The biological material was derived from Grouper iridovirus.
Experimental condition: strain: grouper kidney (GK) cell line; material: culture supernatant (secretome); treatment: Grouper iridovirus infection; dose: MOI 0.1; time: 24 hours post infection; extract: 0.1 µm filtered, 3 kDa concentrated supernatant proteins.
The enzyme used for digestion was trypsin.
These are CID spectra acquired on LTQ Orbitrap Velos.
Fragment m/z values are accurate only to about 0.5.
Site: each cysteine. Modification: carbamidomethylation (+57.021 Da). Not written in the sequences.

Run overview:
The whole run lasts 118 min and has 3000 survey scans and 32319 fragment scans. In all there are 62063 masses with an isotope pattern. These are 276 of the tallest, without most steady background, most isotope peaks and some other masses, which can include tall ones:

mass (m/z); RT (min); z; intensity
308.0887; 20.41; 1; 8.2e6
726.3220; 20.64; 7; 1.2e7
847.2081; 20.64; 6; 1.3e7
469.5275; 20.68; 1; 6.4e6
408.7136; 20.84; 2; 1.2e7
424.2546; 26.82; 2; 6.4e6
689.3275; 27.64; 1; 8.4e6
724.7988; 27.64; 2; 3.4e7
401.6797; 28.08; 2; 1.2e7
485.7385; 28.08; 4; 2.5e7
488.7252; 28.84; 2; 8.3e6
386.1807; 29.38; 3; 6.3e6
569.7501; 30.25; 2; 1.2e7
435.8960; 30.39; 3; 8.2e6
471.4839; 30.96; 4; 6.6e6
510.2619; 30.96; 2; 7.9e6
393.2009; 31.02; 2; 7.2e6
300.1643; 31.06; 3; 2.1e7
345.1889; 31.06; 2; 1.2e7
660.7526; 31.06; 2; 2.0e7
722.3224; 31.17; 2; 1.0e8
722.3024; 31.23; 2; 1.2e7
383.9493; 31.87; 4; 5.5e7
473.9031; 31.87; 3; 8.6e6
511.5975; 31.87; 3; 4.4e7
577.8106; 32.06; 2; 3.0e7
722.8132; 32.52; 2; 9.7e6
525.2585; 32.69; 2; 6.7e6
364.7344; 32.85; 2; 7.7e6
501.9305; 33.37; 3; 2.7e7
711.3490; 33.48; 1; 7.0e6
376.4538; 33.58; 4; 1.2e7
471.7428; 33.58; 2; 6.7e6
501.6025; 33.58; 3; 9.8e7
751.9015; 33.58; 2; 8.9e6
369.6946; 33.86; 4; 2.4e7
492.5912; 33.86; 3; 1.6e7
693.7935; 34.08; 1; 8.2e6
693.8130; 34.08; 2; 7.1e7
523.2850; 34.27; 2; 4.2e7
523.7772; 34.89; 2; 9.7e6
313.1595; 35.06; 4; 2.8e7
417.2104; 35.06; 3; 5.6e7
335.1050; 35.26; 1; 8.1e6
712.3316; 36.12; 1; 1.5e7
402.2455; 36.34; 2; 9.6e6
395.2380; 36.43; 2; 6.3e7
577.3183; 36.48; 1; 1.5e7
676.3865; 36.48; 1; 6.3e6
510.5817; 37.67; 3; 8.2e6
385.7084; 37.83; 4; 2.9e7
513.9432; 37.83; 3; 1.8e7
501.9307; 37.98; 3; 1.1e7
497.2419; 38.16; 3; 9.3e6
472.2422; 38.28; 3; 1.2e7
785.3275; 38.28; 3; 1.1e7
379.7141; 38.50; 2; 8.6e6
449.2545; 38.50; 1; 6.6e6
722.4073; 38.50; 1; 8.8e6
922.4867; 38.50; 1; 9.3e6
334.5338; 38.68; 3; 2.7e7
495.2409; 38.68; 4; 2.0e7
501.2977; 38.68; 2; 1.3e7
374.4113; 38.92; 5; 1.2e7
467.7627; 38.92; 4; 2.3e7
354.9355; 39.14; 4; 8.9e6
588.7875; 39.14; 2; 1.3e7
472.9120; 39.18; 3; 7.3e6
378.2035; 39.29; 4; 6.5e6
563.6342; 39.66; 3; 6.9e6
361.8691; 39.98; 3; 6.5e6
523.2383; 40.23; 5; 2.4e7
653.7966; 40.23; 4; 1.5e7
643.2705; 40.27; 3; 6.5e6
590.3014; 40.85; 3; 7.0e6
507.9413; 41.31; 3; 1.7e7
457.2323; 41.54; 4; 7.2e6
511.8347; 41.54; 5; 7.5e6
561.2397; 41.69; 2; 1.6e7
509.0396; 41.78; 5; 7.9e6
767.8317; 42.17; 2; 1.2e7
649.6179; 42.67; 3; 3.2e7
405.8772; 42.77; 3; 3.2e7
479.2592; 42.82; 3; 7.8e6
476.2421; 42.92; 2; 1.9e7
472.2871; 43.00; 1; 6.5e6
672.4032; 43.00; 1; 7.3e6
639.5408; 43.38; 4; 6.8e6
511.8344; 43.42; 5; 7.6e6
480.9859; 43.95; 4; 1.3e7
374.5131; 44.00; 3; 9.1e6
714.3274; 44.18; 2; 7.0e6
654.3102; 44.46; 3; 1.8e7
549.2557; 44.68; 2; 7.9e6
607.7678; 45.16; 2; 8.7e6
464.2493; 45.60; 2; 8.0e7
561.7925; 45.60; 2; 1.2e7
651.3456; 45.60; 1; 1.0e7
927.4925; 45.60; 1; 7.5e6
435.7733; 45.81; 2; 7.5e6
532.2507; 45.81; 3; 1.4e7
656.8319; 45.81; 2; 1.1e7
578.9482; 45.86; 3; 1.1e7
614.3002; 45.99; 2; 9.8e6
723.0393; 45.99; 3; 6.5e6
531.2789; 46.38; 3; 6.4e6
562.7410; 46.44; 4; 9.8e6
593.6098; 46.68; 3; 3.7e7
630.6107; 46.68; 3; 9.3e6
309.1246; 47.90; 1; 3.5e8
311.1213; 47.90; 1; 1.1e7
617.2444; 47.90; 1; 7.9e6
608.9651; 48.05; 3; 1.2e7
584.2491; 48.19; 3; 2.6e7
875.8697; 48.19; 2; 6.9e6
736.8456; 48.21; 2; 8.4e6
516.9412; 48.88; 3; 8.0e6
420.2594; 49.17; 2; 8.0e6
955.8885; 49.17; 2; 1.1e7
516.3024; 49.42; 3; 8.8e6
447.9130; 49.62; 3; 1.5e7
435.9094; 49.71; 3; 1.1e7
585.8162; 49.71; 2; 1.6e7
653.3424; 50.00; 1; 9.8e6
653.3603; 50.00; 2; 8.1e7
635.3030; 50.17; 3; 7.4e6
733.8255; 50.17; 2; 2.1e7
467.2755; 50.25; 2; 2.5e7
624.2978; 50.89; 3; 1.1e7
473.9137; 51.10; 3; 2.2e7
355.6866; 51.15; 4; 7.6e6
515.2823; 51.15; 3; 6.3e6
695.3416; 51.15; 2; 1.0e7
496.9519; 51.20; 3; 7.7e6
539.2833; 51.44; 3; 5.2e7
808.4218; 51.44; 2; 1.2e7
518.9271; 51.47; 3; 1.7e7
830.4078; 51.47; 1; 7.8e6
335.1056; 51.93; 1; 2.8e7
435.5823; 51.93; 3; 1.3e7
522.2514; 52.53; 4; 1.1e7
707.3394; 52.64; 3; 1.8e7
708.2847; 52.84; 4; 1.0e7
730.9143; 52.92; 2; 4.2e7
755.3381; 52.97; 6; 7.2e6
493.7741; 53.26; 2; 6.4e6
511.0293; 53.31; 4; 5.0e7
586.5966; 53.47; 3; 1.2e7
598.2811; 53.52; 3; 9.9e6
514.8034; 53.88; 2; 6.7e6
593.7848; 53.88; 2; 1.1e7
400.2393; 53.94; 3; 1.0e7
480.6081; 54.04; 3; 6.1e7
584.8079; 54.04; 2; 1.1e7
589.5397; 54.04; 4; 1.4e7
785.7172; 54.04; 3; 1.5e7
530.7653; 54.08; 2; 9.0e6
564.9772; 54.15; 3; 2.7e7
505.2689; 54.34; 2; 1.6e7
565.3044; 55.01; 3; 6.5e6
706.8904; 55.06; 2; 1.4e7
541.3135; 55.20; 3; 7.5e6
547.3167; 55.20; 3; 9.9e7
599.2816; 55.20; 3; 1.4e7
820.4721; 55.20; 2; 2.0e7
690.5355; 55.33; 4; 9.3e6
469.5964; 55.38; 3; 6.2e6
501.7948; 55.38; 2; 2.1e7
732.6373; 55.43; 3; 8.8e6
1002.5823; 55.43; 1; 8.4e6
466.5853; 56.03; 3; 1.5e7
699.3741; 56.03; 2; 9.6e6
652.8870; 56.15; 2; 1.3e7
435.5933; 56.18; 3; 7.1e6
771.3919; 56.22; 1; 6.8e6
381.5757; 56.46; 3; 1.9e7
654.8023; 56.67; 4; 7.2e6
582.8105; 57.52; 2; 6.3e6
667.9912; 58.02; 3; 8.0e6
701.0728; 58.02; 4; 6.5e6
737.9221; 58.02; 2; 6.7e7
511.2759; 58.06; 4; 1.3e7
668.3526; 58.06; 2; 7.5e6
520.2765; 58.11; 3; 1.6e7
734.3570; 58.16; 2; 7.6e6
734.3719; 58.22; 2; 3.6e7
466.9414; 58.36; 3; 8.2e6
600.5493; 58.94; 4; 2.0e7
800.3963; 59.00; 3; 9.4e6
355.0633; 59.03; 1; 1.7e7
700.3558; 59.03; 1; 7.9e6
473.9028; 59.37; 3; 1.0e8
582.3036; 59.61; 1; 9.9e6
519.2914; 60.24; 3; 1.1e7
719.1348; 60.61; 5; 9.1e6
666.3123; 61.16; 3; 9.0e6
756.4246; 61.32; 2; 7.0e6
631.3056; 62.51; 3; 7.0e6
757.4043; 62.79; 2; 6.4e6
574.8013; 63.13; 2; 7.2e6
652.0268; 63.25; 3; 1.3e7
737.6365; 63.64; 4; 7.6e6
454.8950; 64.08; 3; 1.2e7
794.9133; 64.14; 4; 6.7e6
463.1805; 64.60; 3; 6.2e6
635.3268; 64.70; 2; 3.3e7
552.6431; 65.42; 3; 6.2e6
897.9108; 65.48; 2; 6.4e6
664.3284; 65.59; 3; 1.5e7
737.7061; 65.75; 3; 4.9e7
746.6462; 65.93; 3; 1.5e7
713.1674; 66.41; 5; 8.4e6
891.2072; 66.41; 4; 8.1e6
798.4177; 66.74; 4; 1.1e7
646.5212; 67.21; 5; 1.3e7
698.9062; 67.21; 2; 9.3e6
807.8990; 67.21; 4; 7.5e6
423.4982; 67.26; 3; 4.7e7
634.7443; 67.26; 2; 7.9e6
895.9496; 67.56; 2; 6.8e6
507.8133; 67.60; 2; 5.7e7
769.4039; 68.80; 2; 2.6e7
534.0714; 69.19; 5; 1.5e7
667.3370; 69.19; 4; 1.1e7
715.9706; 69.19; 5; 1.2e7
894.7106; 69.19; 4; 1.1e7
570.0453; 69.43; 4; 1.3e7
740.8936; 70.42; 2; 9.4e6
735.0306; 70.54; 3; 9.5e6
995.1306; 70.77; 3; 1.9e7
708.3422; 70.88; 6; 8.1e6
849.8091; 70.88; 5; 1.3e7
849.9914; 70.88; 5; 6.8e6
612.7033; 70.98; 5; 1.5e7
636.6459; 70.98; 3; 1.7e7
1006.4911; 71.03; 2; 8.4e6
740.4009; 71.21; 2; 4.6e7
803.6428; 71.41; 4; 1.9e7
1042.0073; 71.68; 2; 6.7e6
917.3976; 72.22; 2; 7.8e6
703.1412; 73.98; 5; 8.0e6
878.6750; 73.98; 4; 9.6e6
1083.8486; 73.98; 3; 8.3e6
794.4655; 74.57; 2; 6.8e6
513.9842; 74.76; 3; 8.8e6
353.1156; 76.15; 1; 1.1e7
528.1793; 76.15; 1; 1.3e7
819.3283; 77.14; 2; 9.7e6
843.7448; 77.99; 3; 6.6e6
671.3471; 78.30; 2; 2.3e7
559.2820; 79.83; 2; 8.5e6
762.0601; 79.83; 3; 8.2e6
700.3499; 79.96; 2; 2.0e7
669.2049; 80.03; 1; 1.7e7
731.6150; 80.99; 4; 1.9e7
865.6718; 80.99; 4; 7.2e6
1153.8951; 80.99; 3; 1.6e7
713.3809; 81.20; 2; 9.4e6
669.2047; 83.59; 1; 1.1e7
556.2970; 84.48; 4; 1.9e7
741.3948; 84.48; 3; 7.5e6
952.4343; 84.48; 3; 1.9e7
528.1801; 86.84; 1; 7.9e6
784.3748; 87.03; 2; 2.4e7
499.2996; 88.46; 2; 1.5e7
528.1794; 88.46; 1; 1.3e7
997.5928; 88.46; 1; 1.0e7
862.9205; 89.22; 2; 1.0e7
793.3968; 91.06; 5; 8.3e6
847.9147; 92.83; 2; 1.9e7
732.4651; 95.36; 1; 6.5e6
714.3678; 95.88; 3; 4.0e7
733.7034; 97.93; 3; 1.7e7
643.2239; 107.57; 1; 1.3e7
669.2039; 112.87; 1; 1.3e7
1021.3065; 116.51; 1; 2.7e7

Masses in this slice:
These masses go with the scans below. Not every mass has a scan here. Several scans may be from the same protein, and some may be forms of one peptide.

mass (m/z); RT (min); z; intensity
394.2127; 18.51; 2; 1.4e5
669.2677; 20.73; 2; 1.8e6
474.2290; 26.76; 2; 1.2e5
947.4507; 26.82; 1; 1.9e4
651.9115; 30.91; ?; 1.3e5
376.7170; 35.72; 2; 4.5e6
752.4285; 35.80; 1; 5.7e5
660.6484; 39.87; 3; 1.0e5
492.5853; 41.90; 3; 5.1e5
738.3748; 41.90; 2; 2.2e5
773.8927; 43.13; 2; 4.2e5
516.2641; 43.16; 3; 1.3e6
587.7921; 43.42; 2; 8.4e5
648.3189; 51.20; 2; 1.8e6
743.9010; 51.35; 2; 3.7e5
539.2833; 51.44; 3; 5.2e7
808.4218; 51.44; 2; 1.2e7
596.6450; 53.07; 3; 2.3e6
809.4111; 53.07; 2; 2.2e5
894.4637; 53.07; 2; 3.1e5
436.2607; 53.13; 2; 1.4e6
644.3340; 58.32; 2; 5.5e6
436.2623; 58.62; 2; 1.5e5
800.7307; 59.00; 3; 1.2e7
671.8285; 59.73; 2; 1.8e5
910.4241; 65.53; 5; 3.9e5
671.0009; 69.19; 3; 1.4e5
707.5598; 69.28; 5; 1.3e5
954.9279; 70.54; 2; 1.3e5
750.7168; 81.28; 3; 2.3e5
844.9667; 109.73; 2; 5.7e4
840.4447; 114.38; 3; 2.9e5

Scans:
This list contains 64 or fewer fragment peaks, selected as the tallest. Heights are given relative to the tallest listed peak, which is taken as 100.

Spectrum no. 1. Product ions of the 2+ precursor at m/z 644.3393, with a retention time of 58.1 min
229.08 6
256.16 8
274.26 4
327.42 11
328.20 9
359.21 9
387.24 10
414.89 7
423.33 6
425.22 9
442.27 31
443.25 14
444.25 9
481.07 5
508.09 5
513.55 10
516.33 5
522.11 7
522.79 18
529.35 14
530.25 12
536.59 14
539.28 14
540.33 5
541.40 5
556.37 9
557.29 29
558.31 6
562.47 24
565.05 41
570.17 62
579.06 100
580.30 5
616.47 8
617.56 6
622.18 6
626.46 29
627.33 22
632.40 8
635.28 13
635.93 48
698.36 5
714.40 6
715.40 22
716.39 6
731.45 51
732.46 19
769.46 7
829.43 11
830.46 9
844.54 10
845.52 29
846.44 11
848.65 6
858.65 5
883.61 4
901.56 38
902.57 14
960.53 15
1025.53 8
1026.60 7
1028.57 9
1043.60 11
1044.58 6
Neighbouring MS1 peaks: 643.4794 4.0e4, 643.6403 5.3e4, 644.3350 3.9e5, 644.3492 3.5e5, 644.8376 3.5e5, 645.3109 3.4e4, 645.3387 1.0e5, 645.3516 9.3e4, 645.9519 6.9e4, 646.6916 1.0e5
Sequence: EVVDPTKCNLL (99%)
Ion assignments: 359.21 = y3 | 845.52 = y7 | 423.33 = y7++ | 960.53 = y8 | 481.07 = y8++ | 229.08 = b2 | 769.46 = b7 | 1043.60 = b9 | 579.06 = b10++ | 731.45 = y6-NH3 | 425.22 = b4-H2O | 1025.53 = b9-H2O | 635.28 = p-H2O++ | 732.46 = y6-NH3 isotope | 846.44 = y7 isotope | 1044.58 = b9 isotope

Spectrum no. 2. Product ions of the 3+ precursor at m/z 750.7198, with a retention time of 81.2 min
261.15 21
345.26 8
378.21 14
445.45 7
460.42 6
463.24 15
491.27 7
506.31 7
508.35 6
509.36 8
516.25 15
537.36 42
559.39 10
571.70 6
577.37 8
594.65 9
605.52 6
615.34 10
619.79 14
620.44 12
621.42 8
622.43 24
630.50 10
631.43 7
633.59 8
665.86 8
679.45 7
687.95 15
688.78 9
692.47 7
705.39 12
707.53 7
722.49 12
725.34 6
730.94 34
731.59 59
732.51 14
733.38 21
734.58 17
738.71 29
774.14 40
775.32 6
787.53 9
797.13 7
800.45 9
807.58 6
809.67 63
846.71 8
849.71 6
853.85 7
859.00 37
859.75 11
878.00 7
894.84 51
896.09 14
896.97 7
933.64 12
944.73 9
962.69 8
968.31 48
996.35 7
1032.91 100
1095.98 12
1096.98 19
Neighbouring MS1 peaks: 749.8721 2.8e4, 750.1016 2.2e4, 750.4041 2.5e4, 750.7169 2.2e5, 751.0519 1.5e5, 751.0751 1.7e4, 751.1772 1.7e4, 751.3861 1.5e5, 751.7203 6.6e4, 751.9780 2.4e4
Sequence: SVEFAVAATDCIAKEVVDPTK (99%)
Ion assignments: 345.26 = y3 | 460.42 = y4 | 559.39 = y5 | 787.53 = y7 | 630.50 = y11++ | 687.95 = y12++ | 738.71 = y13++ | 774.14 = y14++ | 809.67 = y15++ | 859.00 = y16++ | 894.84 = y17++ | 968.31 = y18++ | 1032.91 = y19++ | 463.24 = b4 | 797.13 = b15++ | 846.71 = b16++ | 800.45 = y15-H2O++ | 615.34 = b6-H2O | 506.31 = a5 | 516.25 = b5-H2O or y14+++

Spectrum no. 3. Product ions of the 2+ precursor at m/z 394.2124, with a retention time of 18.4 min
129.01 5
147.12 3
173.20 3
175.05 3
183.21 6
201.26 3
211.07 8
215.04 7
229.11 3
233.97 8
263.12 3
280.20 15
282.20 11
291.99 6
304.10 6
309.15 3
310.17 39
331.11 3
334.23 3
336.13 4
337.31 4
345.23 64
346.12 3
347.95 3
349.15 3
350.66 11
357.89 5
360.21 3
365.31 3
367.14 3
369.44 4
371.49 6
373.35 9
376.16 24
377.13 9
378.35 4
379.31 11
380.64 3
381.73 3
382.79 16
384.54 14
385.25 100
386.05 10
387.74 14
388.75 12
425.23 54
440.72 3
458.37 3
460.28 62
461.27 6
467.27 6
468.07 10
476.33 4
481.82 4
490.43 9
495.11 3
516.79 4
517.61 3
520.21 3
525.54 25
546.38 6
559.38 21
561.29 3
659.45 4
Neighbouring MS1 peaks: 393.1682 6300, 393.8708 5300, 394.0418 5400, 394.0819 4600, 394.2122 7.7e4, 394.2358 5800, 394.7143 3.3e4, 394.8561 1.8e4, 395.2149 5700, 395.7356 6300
Relative to scan 1, the neutral mass is about 500.25 Da lighter. Recurring here: that scan's b2. Moved by the same mass: that scan's y7 to 345.23 (y3 here), y8 to 460.28 (y4 here).
Sequence: EVVDPTK (90%)
Ion assignments: 147.12 = y1 | 345.23 = y3 | 460.28 = y4 | 559.38 = y5 | 280.20 = y5++ | 229.11 = b2 | 211.07 = b2-H2O | 310.17 = b3-H2O | 425.23 = b4-H2O | 385.25 = p-H2O++ | 461.27 = y4 isotope

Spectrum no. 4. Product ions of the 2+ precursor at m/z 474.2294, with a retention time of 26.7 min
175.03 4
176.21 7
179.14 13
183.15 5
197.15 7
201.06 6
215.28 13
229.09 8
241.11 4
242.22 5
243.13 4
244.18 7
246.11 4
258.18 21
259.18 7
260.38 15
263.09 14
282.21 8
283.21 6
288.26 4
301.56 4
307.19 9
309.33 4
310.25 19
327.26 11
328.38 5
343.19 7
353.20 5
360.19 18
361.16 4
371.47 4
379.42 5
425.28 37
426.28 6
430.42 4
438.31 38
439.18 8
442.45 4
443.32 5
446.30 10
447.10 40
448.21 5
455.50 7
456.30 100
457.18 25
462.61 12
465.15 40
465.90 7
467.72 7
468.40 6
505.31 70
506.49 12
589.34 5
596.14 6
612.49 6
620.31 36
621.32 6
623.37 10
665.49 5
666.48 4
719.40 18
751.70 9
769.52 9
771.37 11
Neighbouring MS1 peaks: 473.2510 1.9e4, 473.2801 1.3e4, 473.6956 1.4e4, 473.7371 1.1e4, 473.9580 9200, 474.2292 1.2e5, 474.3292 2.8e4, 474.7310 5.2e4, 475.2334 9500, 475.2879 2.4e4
Against scan 3, the neutral mass is about 160.03 Da heavier. The peaks in common include that scan's b2. Shifted by that mass, divided by the ion's charge: scan 3's y1 to 307.19 (y2 here), y3 to 505.31 (y4 here), y4 to 620.31 (y5 here), y5 to 719.40 (y6 here), y5++ to 360.19 (y6++ here).
Sequence: EVVDPTKC (95%)
Ion assignments: 179.14 = y1 | 307.19 = y2 | 505.31 = y4 | 620.31 = y5 | 719.40 = y6 | 360.19 = y6++ | 229.09 = b2 | 443.32 = b4 | 769.52 = b7 | 310.25 = b3-H2O | 425.28 = b4-H2O | 623.37 = b6-H2O | 465.15 = p-H2O++ | 426.28 = b4-H2O isotope | 506.49 = y4 isotope | 621.32 = y5 isotope

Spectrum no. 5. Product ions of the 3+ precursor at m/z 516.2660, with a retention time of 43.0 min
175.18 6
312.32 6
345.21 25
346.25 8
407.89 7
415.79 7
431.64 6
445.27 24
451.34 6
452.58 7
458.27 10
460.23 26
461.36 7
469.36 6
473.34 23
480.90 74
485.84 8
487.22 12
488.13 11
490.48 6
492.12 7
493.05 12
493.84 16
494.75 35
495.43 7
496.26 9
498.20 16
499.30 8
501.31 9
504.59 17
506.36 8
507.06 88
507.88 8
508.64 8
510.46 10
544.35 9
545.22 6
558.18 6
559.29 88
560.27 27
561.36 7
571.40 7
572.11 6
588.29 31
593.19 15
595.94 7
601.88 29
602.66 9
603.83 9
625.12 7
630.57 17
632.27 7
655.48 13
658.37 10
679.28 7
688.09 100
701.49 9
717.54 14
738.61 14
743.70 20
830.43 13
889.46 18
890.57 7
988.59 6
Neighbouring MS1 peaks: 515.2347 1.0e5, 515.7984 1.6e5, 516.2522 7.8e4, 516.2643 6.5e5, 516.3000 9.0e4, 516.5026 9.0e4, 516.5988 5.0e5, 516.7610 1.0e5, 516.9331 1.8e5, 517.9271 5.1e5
Relative to scan 2, this peptide measures about 703.36 Da lighter. Recurring here: that scan's y3, y4, y5, y11++, y12++ and y13++. Shifted by that mass, divided by the ion's charge: that scan's b15++ to 445.27 (b8++ here), b16++ to 494.75 (b9++ here), y15++ to 458.27 (y8++ here).
Sequence: ATDCIAKEVVDPTK (99%)
Ion assignments: 345.21 = y3 | 460.23 = y4 | 559.29 = y5 | 658.37 = y6 | 458.27 = y8++ | 493.84 = y9++ | 630.57 = y11++ | 688.09 = y12++ | 738.61 = y13++ | 632.27 = b6 | 889.46 = b8 | 445.27 = b8++ | 988.59 = b9 | 494.75 = b9++ | 544.35 = b10++ | 601.88 = b11++ | 510.46 = p-H2O+++ | 461.36 = y4 isotope | 560.27 = y5 isotope | 890.57 = b8 isotope

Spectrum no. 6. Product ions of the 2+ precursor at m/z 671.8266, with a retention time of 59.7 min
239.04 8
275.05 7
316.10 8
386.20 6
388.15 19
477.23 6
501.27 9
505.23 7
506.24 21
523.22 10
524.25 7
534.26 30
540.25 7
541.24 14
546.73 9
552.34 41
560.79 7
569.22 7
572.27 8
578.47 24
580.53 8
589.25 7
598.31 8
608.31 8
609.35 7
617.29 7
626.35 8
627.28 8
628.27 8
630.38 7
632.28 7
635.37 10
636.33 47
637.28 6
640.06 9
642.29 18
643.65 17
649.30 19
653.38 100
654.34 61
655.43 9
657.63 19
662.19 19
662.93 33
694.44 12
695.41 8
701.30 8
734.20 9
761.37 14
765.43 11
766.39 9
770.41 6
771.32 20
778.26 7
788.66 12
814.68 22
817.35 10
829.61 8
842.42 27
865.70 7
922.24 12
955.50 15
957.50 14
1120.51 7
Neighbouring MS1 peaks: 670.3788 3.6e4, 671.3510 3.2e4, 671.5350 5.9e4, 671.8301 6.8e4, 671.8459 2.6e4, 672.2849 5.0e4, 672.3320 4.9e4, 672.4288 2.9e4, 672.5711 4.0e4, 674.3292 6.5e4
Sequence: CNLLAEKQYGF (99%)
Ion assignments: 386.20 = y3 | 642.29 = y5 | 771.32 = y6 | 842.42 = y7 | 955.50 = y8 | 275.05 = b2 | 388.15 = b3 | 501.27 = b4 | 572.27 = b5 | 701.30 = b6 | 957.50 = b8 | 1120.51 = b9 | 560.79 = b9++ | 589.25 = b10++ | 662.93 = p-H2O++

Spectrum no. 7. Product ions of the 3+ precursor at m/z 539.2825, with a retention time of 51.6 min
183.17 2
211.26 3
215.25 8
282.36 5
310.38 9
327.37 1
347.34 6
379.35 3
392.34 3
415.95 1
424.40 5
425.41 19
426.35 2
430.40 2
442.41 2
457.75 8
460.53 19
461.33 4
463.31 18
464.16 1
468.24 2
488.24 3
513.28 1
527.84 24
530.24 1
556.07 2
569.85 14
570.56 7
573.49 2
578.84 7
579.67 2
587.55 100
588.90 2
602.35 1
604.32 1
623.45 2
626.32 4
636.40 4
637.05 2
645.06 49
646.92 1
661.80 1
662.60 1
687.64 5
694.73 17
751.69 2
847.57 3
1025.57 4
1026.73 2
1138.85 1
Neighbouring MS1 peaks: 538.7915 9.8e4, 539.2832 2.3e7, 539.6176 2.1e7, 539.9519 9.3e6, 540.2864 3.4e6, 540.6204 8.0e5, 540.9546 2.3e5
Compared with scan 1, the neutral mass is about 328.16 Da heavier. Shifted by that mass, divided by the ion's charge: scan 1's y3 to 687.64 (y6 here), y7++ to 587.55 (y10++ here), y8++ to 645.06 (y11++ here).
Sequence: EVVDPTKCNLLAEK (99%)
Ion assignments: 347.34 = y3 | 460.53 = y4 | 687.64 = y6 | 847.57 = y7 | 424.40 = y7++ | 587.55 = y10++ | 392.34 = y10+++ | 645.06 = y11++ | 694.73 = y12++ | 463.31 = y12+++ | 442.41 = y4-H2O | 211.26 = b2-H2O | 310.38 = b3-H2O | 425.41 = b4-H2O | 623.45 = b6-H2O | 1025.57 = b9-H2O | 569.85 = b10-H2O++ | 426.35 = b4-H2O isotope | 461.33 = y4 isotope | 1026.73 = b9-H2O isotope

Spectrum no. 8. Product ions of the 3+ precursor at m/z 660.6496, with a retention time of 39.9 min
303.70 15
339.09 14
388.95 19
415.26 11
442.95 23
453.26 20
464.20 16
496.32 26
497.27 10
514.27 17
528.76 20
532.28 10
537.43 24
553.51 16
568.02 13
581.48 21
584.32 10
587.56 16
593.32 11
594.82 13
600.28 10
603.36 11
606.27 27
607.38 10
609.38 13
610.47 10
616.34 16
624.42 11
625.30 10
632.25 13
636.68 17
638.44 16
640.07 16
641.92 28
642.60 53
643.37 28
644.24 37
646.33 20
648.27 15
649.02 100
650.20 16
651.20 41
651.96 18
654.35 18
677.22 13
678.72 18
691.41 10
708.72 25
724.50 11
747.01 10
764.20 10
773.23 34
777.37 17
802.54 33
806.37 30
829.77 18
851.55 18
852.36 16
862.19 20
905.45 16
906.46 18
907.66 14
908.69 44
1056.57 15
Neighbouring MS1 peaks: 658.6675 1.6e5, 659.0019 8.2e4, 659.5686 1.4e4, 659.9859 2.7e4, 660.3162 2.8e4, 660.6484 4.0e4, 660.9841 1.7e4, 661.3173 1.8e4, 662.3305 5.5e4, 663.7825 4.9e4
Sequence: QQTQ[+0.9840]HAVEGDCDIHVLK at M+1 (75%) or Q[+0.9840]QTQHAVEGDCDIHVLK at M+1 (15%)
Ion assignments (first sequence): 496.32 = y4 | 609.38 = y5 | 724.50 = y6 | 1056.57 = y9 | 528.76 = y9++ | 593.32 = y10++ | 642.60 = y11++ | 747.01 = y13++ | 862.19 = y15++ | 624.42 = b5 | 777.37 = b7-NH3 | 497.27 = y4 isotope

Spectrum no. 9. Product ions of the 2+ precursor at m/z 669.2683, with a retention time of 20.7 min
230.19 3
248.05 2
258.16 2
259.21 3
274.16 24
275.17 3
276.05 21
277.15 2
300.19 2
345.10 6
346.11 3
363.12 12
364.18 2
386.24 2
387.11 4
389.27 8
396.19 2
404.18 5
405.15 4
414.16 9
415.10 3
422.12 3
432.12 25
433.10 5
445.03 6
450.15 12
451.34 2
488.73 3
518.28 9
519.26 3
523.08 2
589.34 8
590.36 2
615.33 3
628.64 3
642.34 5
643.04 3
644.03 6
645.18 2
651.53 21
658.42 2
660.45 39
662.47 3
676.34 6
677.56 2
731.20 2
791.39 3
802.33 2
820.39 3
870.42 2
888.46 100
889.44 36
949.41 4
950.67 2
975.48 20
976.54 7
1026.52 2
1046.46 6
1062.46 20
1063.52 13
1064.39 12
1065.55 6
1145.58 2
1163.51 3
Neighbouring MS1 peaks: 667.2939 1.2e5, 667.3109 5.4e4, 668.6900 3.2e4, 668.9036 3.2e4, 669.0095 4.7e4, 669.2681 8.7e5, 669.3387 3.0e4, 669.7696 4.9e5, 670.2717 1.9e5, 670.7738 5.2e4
Sequence: CDSSPDSAEDVR (99%)
Ion assignments: 274.16 = y2 | 389.27 = y3 | 518.28 = y4 | 589.34 = y5 | 676.34 = y6 | 791.39 = y7 | 396.19 = y7++ | 888.46 = y8 | 975.48 = y9 | 1062.46 = y10 | 276.05 = b2 | 363.12 = b3 | 450.15 = b4 | 820.39 = b8 | 949.41 = b9 | 1064.39 = b10 | 1163.51 = b11 | 870.42 = y8-H2O | 258.16 = b2-H2O | 345.10 = b3-H2O | 432.12 = b4-H2O | 802.33 = b8-H2O | 1046.46 = b10-H2O | 248.05 = a2 | 422.12 = a4 | 660.45 = p-H2O++ | 364.18 = b3 isotope | 451.34 = b4 isotope | 590.36 = y5 isotope | 889.44 = y8 isotope | 976.54 = y9 isotope | 1063.52 = y10 isotope | 1065.55 = b10 isotope

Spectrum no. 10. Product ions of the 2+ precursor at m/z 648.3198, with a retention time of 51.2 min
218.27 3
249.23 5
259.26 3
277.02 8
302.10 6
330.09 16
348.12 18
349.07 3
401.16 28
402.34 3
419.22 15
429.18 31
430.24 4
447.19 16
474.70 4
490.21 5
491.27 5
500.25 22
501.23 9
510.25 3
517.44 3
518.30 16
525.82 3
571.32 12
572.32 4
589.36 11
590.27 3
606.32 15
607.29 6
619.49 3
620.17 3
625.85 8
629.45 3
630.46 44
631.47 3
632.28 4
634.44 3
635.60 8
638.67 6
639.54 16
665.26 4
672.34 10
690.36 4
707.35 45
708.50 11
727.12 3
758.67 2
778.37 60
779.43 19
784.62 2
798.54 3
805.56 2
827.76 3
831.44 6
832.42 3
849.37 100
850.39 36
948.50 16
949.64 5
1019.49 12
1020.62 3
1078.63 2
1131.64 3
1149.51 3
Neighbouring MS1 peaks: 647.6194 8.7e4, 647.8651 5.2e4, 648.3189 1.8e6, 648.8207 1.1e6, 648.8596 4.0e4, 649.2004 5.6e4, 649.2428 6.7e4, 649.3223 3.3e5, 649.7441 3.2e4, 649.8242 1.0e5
Sequence: EFAVAATDCIAK (99%)
Ion assignments: 218.27 = y2 | 491.27 = y4 | 606.32 = y5 | 707.35 = y6 | 778.37 = y7 | 849.37 = y8 | 948.50 = y9 | 474.70 = y9++ | 1019.49 = y10 | 510.25 = y10++ | 277.02 = b2 | 348.12 = b3 | 447.19 = b4 | 518.30 = b5 | 589.36 = b6 | 1078.63 = b10 | 831.44 = y8-H2O | 330.09 = b3-H2O | 429.18 = b4-H2O | 500.25 = b5-H2O | 571.32 = b6-H2O | 672.34 = b7-H2O | 1131.64 = b11-H2O | 249.23 = a2 | 419.22 = a4 | 490.21 = a5 | 639.54 = p-H2O++ | 501.23 = b5-H2O isotope | 572.32 = b6-H2O isotope | 590.27 = b6 isotope | 607.29 = y5 isotope | 708.50 = y6 isotope | 779.43 = y7 isotope | 850.39 = y8 isotope | 949.64 = y9 isotope | 1020.62 = y10 isotope

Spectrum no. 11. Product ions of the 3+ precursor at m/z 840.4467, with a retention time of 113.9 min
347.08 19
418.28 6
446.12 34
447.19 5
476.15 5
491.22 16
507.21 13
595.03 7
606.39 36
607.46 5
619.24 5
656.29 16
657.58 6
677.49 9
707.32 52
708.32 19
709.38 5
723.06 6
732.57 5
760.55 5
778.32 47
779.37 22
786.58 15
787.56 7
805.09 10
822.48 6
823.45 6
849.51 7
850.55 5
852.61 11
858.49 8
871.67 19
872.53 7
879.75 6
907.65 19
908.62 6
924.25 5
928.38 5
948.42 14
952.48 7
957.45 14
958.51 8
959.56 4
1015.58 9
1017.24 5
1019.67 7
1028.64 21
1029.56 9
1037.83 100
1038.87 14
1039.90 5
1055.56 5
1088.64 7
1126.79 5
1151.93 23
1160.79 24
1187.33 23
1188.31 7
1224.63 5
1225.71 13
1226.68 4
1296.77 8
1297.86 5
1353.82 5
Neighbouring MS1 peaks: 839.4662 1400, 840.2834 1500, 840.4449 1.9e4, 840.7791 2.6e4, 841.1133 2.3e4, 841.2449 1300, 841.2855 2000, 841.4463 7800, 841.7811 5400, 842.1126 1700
Against scan 10, this peptide measures about 1223.69 Da heavier. Recurring here: scan 10's y4, y5, y6, y7, y8 and y9.
Sequence: AQFVPLPVSVSVEFAVAATDCIAK (99%)
Ion assignments: 491.22 = y4 | 606.39 = y5 | 707.32 = y6 | 778.32 = y7 | 849.51 = y8 | 948.42 = y9 | 1037.83 = y20++ | 1160.79 = y22++ | 347.08 = b3 | 446.12 = b4 | 656.29 = b6 | 1353.82 = b13 | 677.49 = b13++ | 786.58 = b15++ | 871.67 = b17++ | 957.45 = b19++ | 1187.33 = b23++ | 1028.64 = y20-H2O++ | 447.19 = b4 isotope | 607.46 = y5 isotope | 708.32 = y6 isotope | 779.37 = y7 isotope | 850.55 = y8 isotope

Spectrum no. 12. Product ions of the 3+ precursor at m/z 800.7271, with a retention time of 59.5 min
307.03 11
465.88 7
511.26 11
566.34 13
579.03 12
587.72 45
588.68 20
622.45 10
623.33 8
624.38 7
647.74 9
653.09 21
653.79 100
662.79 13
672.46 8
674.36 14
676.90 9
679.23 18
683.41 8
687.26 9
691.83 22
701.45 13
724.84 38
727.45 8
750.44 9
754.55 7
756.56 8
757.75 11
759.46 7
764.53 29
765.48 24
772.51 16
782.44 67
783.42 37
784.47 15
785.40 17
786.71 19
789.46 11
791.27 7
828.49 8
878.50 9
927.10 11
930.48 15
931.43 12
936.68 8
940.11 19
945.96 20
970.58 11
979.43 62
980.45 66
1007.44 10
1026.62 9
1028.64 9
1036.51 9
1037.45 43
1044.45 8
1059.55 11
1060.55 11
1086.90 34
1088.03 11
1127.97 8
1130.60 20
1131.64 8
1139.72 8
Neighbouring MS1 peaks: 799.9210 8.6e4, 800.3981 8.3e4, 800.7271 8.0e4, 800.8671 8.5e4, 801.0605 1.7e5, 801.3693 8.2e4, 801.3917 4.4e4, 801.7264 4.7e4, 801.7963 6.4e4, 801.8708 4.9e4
Compared with scan 7, this peptide measures about 784.33 Da heavier. Shifted by that mass, divided by the ion's charge: scan 7's y10++ to 979.43 (y16++ here), y10+++ to 653.79 (y16+++ here), y11++ to 1037.45 (y17++ here), y12++ to 1086.90 (y18++ here), y12+++ to 724.84 (y18+++ here).
Sequence: EVVDPTKCN[+0.9840]LLAEKQYGFCK (70%) or EVVDPTKCNLLAEKQ[+0.9840]YGFCK (20%)
Too few site-determining ions to place the modification firmly.
Ion assignments (first sequence): 307.03 = y2 | 511.26 = y4 | 674.36 = y5 | 930.48 = y7 | 1059.55 = y8 | 1130.60 = y9 | 622.45 = y10++ | 679.23 = y11++ | 587.72 = y14+++ | 979.43 = y16++ | 653.79 = y16+++ | 1037.45 = y17++ | 1086.90 = y18++ | 724.84 = y18+++ | 1044.45 = b9 | 945.96 = b16++ | 785.40 = y6-NH3 | 936.68 = b16-H2O++ | 1131.64 = y9 isotope

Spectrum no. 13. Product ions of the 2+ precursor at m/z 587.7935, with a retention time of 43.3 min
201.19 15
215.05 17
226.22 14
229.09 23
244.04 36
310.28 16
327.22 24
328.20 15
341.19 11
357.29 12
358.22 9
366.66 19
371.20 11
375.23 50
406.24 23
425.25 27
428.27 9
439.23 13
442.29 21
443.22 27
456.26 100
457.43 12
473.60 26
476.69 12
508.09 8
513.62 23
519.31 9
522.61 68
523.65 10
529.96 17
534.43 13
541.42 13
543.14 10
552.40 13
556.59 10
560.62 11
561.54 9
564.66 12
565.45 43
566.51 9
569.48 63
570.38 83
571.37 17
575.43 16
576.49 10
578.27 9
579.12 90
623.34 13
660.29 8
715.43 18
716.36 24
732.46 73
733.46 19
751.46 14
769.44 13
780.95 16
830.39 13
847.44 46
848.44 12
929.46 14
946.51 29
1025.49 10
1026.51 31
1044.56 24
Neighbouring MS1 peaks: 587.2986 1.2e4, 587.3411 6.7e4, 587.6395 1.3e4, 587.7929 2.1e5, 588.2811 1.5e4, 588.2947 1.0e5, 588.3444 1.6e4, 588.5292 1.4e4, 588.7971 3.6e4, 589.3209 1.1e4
Compared with scan 1, the neutral mass is about 113.09 Da lighter. The peaks in common include scan 1's b2 and b7. Shifted by that mass: scan 1's y7 to 732.46 (y6 here), y8 to 847.44 (y7 here).
Sequence: EVVDPTKCNL (99%)
Ion assignments: 406.24 = y3 | 534.43 = y4 | 732.46 = y6 | 847.44 = y7 | 946.51 = y8 | 229.09 = b2 | 328.20 = b3 | 443.22 = b4 | 769.44 = b7 | 929.46 = b8 | 715.43 = y6-NH3 | 830.39 = y7-NH3 | 310.28 = b3-H2O | 425.25 = b4-H2O | 623.34 = b6-H2O | 751.46 = b7-H2O | 1025.49 = b9-H2O | 1026.51 = b9-NH3 | 201.19 = a2 | 579.12 = p-H2O++ | 733.46 = y6 isotope | 848.44 = y7 isotope

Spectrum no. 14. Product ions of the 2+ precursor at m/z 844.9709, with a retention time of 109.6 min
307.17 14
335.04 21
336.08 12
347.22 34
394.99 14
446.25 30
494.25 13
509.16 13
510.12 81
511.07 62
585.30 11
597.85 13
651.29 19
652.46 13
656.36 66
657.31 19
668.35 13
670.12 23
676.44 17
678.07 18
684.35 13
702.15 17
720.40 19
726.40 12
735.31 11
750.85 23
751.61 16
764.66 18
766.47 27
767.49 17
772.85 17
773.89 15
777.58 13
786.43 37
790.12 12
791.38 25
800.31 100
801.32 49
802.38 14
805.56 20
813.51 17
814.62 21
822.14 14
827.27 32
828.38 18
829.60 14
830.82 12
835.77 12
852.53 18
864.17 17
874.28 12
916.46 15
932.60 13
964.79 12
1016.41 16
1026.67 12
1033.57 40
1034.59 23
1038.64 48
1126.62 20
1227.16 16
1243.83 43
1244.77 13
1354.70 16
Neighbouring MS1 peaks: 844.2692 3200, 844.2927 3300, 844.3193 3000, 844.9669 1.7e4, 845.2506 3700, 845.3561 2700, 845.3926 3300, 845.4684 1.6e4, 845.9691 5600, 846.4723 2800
Against scan 11, this peptide measures about 830.39 Da lighter. Recurring here: that scan's b3, b4 and b6.
Sequence: AQFVPLPVSVSVEFAV (70%) or another sequence or form (30%)
Ion assignments: 651.29 = y6 | 1033.57 = y10 | 1243.83 = y12 | 347.22 = b3 | 446.25 = b4 | 656.36 = b6 | 852.53 = b8 | 1038.64 = b10 | 657.31 = b6 isotope | 1034.59 = y10 isotope | 1244.77 = y12 isotope

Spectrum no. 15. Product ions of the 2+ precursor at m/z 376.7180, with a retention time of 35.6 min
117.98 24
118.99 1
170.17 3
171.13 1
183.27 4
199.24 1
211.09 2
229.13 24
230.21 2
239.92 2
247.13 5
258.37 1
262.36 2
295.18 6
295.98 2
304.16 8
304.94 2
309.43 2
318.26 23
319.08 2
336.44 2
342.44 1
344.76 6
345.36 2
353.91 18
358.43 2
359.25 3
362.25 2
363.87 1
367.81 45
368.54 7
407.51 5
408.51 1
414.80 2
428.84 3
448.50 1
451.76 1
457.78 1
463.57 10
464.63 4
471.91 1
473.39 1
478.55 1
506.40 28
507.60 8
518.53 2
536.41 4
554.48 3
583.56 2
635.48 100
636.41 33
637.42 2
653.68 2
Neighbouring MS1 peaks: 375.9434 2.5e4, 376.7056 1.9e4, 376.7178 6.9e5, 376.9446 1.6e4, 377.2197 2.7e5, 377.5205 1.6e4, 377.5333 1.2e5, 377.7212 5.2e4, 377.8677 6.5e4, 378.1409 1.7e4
Sequence: VVHAVEV (99%)
Ion assignments: 117.98 = y1 | 247.13 = y2 | 554.48 = y5 | 336.44 = b3 | 407.51 = b4 | 506.40 = b5 | 635.48 = b6 | 229.13 = y2-H2O | 536.41 = y5-H2O | 367.81 = p-H2O++ | 408.51 = b4 isotope | 636.41 = b6 isotope

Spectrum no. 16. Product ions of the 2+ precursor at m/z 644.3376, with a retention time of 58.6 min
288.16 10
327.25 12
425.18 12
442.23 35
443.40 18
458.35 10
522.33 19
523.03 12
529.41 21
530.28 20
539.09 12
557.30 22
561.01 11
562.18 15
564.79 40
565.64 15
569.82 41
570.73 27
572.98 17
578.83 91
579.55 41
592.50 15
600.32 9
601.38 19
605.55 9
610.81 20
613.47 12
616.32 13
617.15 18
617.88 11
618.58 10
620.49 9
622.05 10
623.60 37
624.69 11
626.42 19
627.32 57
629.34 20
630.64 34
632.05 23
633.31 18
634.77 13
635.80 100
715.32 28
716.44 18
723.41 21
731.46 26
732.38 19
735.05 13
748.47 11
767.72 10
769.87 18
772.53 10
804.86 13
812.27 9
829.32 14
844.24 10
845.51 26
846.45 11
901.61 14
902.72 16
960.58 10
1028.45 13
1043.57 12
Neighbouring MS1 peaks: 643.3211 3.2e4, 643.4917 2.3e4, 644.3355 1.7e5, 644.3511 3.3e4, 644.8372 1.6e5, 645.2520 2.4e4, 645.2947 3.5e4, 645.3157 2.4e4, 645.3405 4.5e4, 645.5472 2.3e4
Same precursor as scan 1 and at about the same time. Recurring here: that scan's b9, b10++, y7 and y8.
Sequence: EVVDPTKCNLL (99%)
Ion assignments: 748.47 = y6 | 845.51 = y7 | 960.58 = y8 | 1043.57 = b9 | 578.83 = b10++ | 425.18 = b4-H2O | 522.33 = b5-H2O or b9++ | 635.80 = p-H2O++ | 846.45 = y7 isotope

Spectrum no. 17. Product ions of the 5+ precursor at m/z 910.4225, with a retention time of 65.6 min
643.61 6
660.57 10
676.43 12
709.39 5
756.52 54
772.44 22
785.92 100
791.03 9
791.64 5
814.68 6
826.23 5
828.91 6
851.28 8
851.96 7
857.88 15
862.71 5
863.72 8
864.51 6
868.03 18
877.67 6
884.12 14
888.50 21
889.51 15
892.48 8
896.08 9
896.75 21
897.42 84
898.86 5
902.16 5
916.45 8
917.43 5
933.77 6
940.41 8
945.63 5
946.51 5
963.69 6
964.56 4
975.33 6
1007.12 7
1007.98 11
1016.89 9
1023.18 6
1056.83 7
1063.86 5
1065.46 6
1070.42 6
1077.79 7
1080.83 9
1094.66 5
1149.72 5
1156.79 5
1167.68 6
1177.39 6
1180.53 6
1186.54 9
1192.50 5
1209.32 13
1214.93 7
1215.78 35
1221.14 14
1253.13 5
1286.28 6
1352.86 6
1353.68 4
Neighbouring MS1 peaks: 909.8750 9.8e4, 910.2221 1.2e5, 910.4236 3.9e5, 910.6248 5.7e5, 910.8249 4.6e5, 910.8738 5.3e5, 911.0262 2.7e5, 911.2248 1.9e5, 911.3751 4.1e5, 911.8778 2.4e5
Sequence: QQTQHAVEGDCDIHVLKQDGQFSVLFTKCDSSPDSAEDVR at M+1 (70%) or another sequence or form (30%)
Ion assignments: 676.43 = y6 | 888.50 = y8 | 1080.83 = y19++ | 863.72 = y23+++ | 1209.32 = y32+++ | 1094.66 = b10 | 916.45 = b16++ | 889.51 = y8 isotope

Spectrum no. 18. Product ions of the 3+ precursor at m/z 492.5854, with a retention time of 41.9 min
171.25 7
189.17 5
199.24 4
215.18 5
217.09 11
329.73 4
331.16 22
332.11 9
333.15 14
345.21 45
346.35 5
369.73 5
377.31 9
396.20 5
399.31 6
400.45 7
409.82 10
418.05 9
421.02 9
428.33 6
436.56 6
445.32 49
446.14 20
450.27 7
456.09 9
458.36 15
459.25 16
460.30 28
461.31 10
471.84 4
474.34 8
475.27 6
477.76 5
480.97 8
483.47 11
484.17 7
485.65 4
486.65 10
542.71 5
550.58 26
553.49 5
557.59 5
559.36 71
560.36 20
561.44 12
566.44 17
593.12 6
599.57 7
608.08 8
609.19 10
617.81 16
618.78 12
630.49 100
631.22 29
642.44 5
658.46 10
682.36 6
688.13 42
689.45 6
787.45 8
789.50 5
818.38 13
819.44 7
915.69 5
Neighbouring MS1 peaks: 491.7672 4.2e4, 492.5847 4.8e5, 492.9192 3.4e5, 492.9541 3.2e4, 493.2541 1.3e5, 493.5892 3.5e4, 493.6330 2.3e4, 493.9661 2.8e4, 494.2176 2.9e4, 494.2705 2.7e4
Against scan 5, this peptide measures about 71.04 Da lighter. The peaks in common include that scan's y4, y5, y6, y8++, y11++ and y12++. Moved by the same mass, divided by the ion's charge: that scan's b8 to 818.38 (b7 here), b8++ to 409.82 (b7++ here), b11++ to 566.44 (b10++ here).
Sequence: TDCIAKEVVDPTK (99%)
Ion assignments: 460.30 = y4 | 559.36 = y5 | 658.46 = y6 | 787.45 = y7 | 915.69 = y8 | 458.36 = y8++ | 550.58 = y10++ | 630.49 = y11++ | 688.13 = y12++ | 217.09 = b2 | 377.31 = b3 | 689.45 = b6 | 818.38 = b7 | 409.82 = b7++ | 566.44 = b10++ | 189.17 = a2 | 345.21 = y3 or b6++ | 459.25 = b8++ or y12+++ | 486.65 = p-H2O+++ | 461.31 = y4 isotope | 560.36 = y5 isotope | 819.44 = b7 isotope

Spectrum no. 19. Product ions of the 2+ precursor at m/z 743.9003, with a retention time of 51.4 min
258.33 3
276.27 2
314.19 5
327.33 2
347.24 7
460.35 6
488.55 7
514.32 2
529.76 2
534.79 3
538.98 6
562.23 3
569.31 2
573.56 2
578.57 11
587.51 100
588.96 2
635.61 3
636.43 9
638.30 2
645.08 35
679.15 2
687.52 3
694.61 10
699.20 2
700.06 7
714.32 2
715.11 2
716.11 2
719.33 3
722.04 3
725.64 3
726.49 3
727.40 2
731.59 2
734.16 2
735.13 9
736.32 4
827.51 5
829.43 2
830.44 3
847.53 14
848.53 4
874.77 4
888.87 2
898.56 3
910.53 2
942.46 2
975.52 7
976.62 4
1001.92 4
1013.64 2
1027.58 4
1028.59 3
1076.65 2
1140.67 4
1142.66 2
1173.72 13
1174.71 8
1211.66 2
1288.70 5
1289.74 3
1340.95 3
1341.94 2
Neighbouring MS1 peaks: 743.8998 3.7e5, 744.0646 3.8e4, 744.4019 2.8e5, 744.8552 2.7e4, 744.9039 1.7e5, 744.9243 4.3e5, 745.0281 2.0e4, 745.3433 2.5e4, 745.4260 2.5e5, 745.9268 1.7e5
Against scan 7, this peptide measures about 129.04 Da lighter. Recurring here: scan 7's y3, y4, y6, y7, y10++, y11++ and y12++.
Sequence: VVDPTKCNLLAEK (99%)
Ion assignments: 276.27 = y2 | 347.24 = y3 | 460.35 = y4 | 687.52 = y6 | 847.53 = y7 | 975.52 = y8 | 1076.65 = y9 | 538.98 = y9++ | 1173.72 = y10 | 587.51 = y10++ | 1288.70 = y11 | 645.08 = y11++ | 694.61 = y12++ | 314.19 = b3 | 1027.58 = b9 | 1140.67 = b10 | 1211.66 = b11 | 829.43 = y7-H2O | 830.44 = y7-NH3 | 578.57 = y10-H2O++ | 735.13 = p-H2O++ | 848.53 = y7 isotope | 976.62 = y8 isotope | 1028.59 = b9 isotope | 1174.71 = y10 isotope | 1289.74 = y11 isotope

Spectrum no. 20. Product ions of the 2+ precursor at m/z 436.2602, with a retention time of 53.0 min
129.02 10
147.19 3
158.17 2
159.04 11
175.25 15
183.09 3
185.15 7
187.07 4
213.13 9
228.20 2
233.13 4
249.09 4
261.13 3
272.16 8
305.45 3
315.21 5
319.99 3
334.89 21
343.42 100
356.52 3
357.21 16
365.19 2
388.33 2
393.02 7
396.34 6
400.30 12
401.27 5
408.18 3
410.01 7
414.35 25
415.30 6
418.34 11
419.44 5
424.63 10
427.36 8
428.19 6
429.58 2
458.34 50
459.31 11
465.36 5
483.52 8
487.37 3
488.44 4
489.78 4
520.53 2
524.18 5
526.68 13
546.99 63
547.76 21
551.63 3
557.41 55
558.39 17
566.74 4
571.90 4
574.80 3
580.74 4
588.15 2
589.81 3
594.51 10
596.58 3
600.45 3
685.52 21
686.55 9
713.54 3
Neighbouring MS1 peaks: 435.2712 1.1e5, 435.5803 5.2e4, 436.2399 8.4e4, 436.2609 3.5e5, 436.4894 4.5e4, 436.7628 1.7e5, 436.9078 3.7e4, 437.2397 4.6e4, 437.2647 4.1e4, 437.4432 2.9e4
Sequence: SVKVWPR (99%)
Ion assignments: 175.25 = y1 | 272.16 = y2 | 458.34 = y3 | 557.41 = y4 | 685.52 = y5 | 343.42 = y5++ | 315.21 = b3 | 414.35 = b4 | 600.45 = b5 | 158.17 = y1-NH3 | 396.34 = b4-H2O | 427.36 = p-H2O++ | 159.04 = imm W | 415.30 = b4 isotope | 459.31 = y3 isotope | 558.39 = y4 isotope | 686.55 = y5 isotope

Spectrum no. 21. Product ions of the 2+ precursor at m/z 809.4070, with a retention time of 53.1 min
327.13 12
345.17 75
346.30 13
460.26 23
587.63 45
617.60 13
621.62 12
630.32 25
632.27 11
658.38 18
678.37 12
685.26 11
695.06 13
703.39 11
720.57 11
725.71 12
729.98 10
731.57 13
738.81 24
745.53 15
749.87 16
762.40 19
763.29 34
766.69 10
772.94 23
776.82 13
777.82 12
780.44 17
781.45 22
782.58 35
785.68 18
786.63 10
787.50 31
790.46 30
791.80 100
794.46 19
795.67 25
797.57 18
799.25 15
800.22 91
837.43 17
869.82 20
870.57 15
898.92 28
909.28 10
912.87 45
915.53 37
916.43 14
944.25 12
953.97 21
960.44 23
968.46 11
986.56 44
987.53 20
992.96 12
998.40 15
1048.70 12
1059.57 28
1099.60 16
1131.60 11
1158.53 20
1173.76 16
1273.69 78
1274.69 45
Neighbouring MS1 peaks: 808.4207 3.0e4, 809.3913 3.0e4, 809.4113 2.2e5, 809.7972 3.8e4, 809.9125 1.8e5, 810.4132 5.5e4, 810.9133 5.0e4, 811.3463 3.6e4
Relative to scan 5, the neutral mass is about 71.02 Da heavier. Shared peaks include that scan's y3, y4, y6 and y11++. Shifted by that mass: that scan's b6 to 703.39 (b7 here), b8 to 960.44 (b9 here), b9 to 1059.57 (b10 here).
Sequence: AATDCIAKEVVDPTK (99%)
Ion assignments: 345.17 = y3 | 460.26 = y4 | 658.38 = y6 | 787.50 = y7 | 915.53 = y8 | 986.56 = y9 | 1099.60 = y10 | 630.32 = y11++ | 632.27 = b6 | 703.39 = b7 | 960.44 = b9 | 1059.57 = b10 | 1158.53 = b11 | 1273.69 = b12 | 685.26 = b7-H2O | 800.22 = p-H2O++ | 916.43 = y8 isotope | 987.53 = y9 isotope | 1274.69 = b12 isotope

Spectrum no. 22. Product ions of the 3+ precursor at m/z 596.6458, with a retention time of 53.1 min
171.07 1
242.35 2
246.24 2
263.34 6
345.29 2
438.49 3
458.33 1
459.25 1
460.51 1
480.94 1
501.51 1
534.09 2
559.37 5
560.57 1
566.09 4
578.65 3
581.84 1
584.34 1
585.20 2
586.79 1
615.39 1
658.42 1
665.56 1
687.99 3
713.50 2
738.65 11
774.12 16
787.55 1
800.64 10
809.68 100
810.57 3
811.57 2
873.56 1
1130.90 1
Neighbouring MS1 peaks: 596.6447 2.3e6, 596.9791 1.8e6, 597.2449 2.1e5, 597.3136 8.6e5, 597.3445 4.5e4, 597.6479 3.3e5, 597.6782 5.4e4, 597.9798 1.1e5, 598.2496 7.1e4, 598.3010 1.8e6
Compared with scan 5, this peptide measures about 241.14 Da heavier. The peaks in common include scan 5's y3, y5, y12++ and y13++. Shifted by that mass, divided by the ion's charge: scan 5's b8++ to 566.09 (b11++ here).
Sequence: AVAATDCIAKEVVDPTK (99%)
Ion assignments: 345.29 = y3 | 559.37 = y5 | 687.99 = y12++ | 738.65 = y13++ | 774.12 = y14++ | 809.68 = y15++ | 242.35 = b3 | 566.09 = b11++ | 800.64 = y15-H2O++ | 713.50 = b14-H2O++ | 560.57 = y5 isotope

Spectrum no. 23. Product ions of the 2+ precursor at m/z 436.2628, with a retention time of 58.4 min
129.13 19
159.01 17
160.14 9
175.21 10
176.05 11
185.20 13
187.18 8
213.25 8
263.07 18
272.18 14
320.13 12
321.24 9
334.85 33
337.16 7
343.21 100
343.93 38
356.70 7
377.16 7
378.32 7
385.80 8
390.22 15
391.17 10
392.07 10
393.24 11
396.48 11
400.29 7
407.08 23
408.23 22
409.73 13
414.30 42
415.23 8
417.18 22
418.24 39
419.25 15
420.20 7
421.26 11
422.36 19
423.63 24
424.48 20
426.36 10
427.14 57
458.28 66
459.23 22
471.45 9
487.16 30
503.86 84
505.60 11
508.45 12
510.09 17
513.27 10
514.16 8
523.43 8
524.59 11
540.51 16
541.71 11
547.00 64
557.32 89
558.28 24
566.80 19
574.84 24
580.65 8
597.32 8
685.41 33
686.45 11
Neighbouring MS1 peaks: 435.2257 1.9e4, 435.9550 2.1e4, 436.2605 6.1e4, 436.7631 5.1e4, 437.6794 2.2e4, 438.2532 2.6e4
Same precursor as scan 20, but 5 min later. The peaks in common include scan 20's b4, y1, y2, y3, y4, y5 and y5++.
Sequence: SVKVWPR (99%)
Ion assignments: 175.21 = y1 | 272.18 = y2 | 458.28 = y3 | 557.32 = y4 | 685.41 = y5 | 343.21 = y5++ | 187.18 = b2 | 414.30 = b4 | 427.14 = p-H2O++ | 415.23 = b4 isotope | 459.23 = y3 isotope | 558.28 = y4 isotope | 686.45 = y5 isotope

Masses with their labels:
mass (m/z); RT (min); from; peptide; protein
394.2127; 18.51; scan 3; EVVDPTK; AHSG of Bos taurus, a contaminant
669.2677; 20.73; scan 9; CDSSPDSAEDVR; AHSG of Bos taurus, a contaminant
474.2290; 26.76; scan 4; EVVDPTKC; AHSG of Bos taurus, a contaminant
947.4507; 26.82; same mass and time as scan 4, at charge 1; EVVDPTKC; AHSG of Bos taurus, a contaminant
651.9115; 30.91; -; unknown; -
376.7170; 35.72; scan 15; VVHAVEV; AHSG of Bos taurus, a contaminant
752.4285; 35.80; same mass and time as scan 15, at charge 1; VVHAVEV; AHSG of Bos taurus, a contaminant
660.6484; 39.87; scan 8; QQTQ[+0.9840]HAVEGDCDIHVLK at M+1 (uncertain); AHSG of Bos taurus, a contaminant
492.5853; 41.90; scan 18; TDCIAKEVVDPTK; AHSG of Bos taurus, a contaminant
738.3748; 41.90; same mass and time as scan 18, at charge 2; TDCIAKEVVDPTK; AHSG of Bos taurus, a contaminant
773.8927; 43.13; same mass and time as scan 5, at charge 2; ATDCIAKEVVDPTK; AHSG of Bos taurus, a contaminant
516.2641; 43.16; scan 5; ATDCIAKEVVDPTK; AHSG of Bos taurus, a contaminant
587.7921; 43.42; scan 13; EVVDPTKCNL; AHSG of Bos taurus, a contaminant
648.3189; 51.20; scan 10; EFAVAATDCIAK; AHSG of Bos taurus, a contaminant
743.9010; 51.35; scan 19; VVDPTKCNLLAEK; AHSG of Bos taurus, a contaminant
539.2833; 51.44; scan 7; EVVDPTKCNLLAEK; AHSG of Bos taurus, a contaminant
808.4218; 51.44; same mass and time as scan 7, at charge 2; EVVDPTKCNLLAEK; AHSG of Bos taurus, a contaminant
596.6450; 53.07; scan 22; AVAATDCIAKEVVDPTK; AHSG of Bos taurus, a contaminant
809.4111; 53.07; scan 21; AATDCIAKEVVDPTK; AHSG of Bos taurus, a contaminant
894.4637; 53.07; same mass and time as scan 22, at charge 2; AVAATDCIAKEVVDPTK; AHSG of Bos taurus, a contaminant
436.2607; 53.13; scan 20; SVKVWPR; AHSG of Bos taurus, a contaminant
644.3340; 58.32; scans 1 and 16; EVVDPTKCNLL; AHSG of Bos taurus, a contaminant
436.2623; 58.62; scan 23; SVKVWPR; AHSG of Bos taurus, a contaminant
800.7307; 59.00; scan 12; EVVDPTKCN[+0.9840]LLAEKQYGFCK (site uncertain); AHSG of Bos taurus, a contaminant
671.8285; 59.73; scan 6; CNLLAEKQYGF; AHSG of Bos taurus, a contaminant
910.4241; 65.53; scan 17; QQTQHAVEGDCDIHVLKQDGQFSVLFTKCDSSPDSAEDVR at M+1 (uncertain); AHSG of Bos taurus, a contaminant, if the peptide is right
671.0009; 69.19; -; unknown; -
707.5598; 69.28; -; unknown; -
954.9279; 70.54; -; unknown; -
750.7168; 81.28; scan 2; SVEFAVAATDCIAKEVVDPTK; AHSG of Bos taurus, a contaminant
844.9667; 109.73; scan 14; AQFVPLPVSVSVEFAV (uncertain); AHSG of Bos taurus, a contaminant, if the peptide is right
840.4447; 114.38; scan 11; AQFVPLPVSVSVEFAVAATDCIAK; AHSG of Bos taurus, a contaminant

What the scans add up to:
- Scans 1, 2, 3, 4, 5, 6, 7, 8, 9, 10, 11, 12, 13, 15, 16, 18, 19, 20, 21, 22 and 23: 19 peptides of Alpha-2-HS-glycoprotein (AHSG, P12763, Bos taurus), a common contaminant. These scans cover residues 65-71, 104-120, 132-143, 160-166 and 188-231 of its 359 residues. Scans 14 and 17 may belong here too.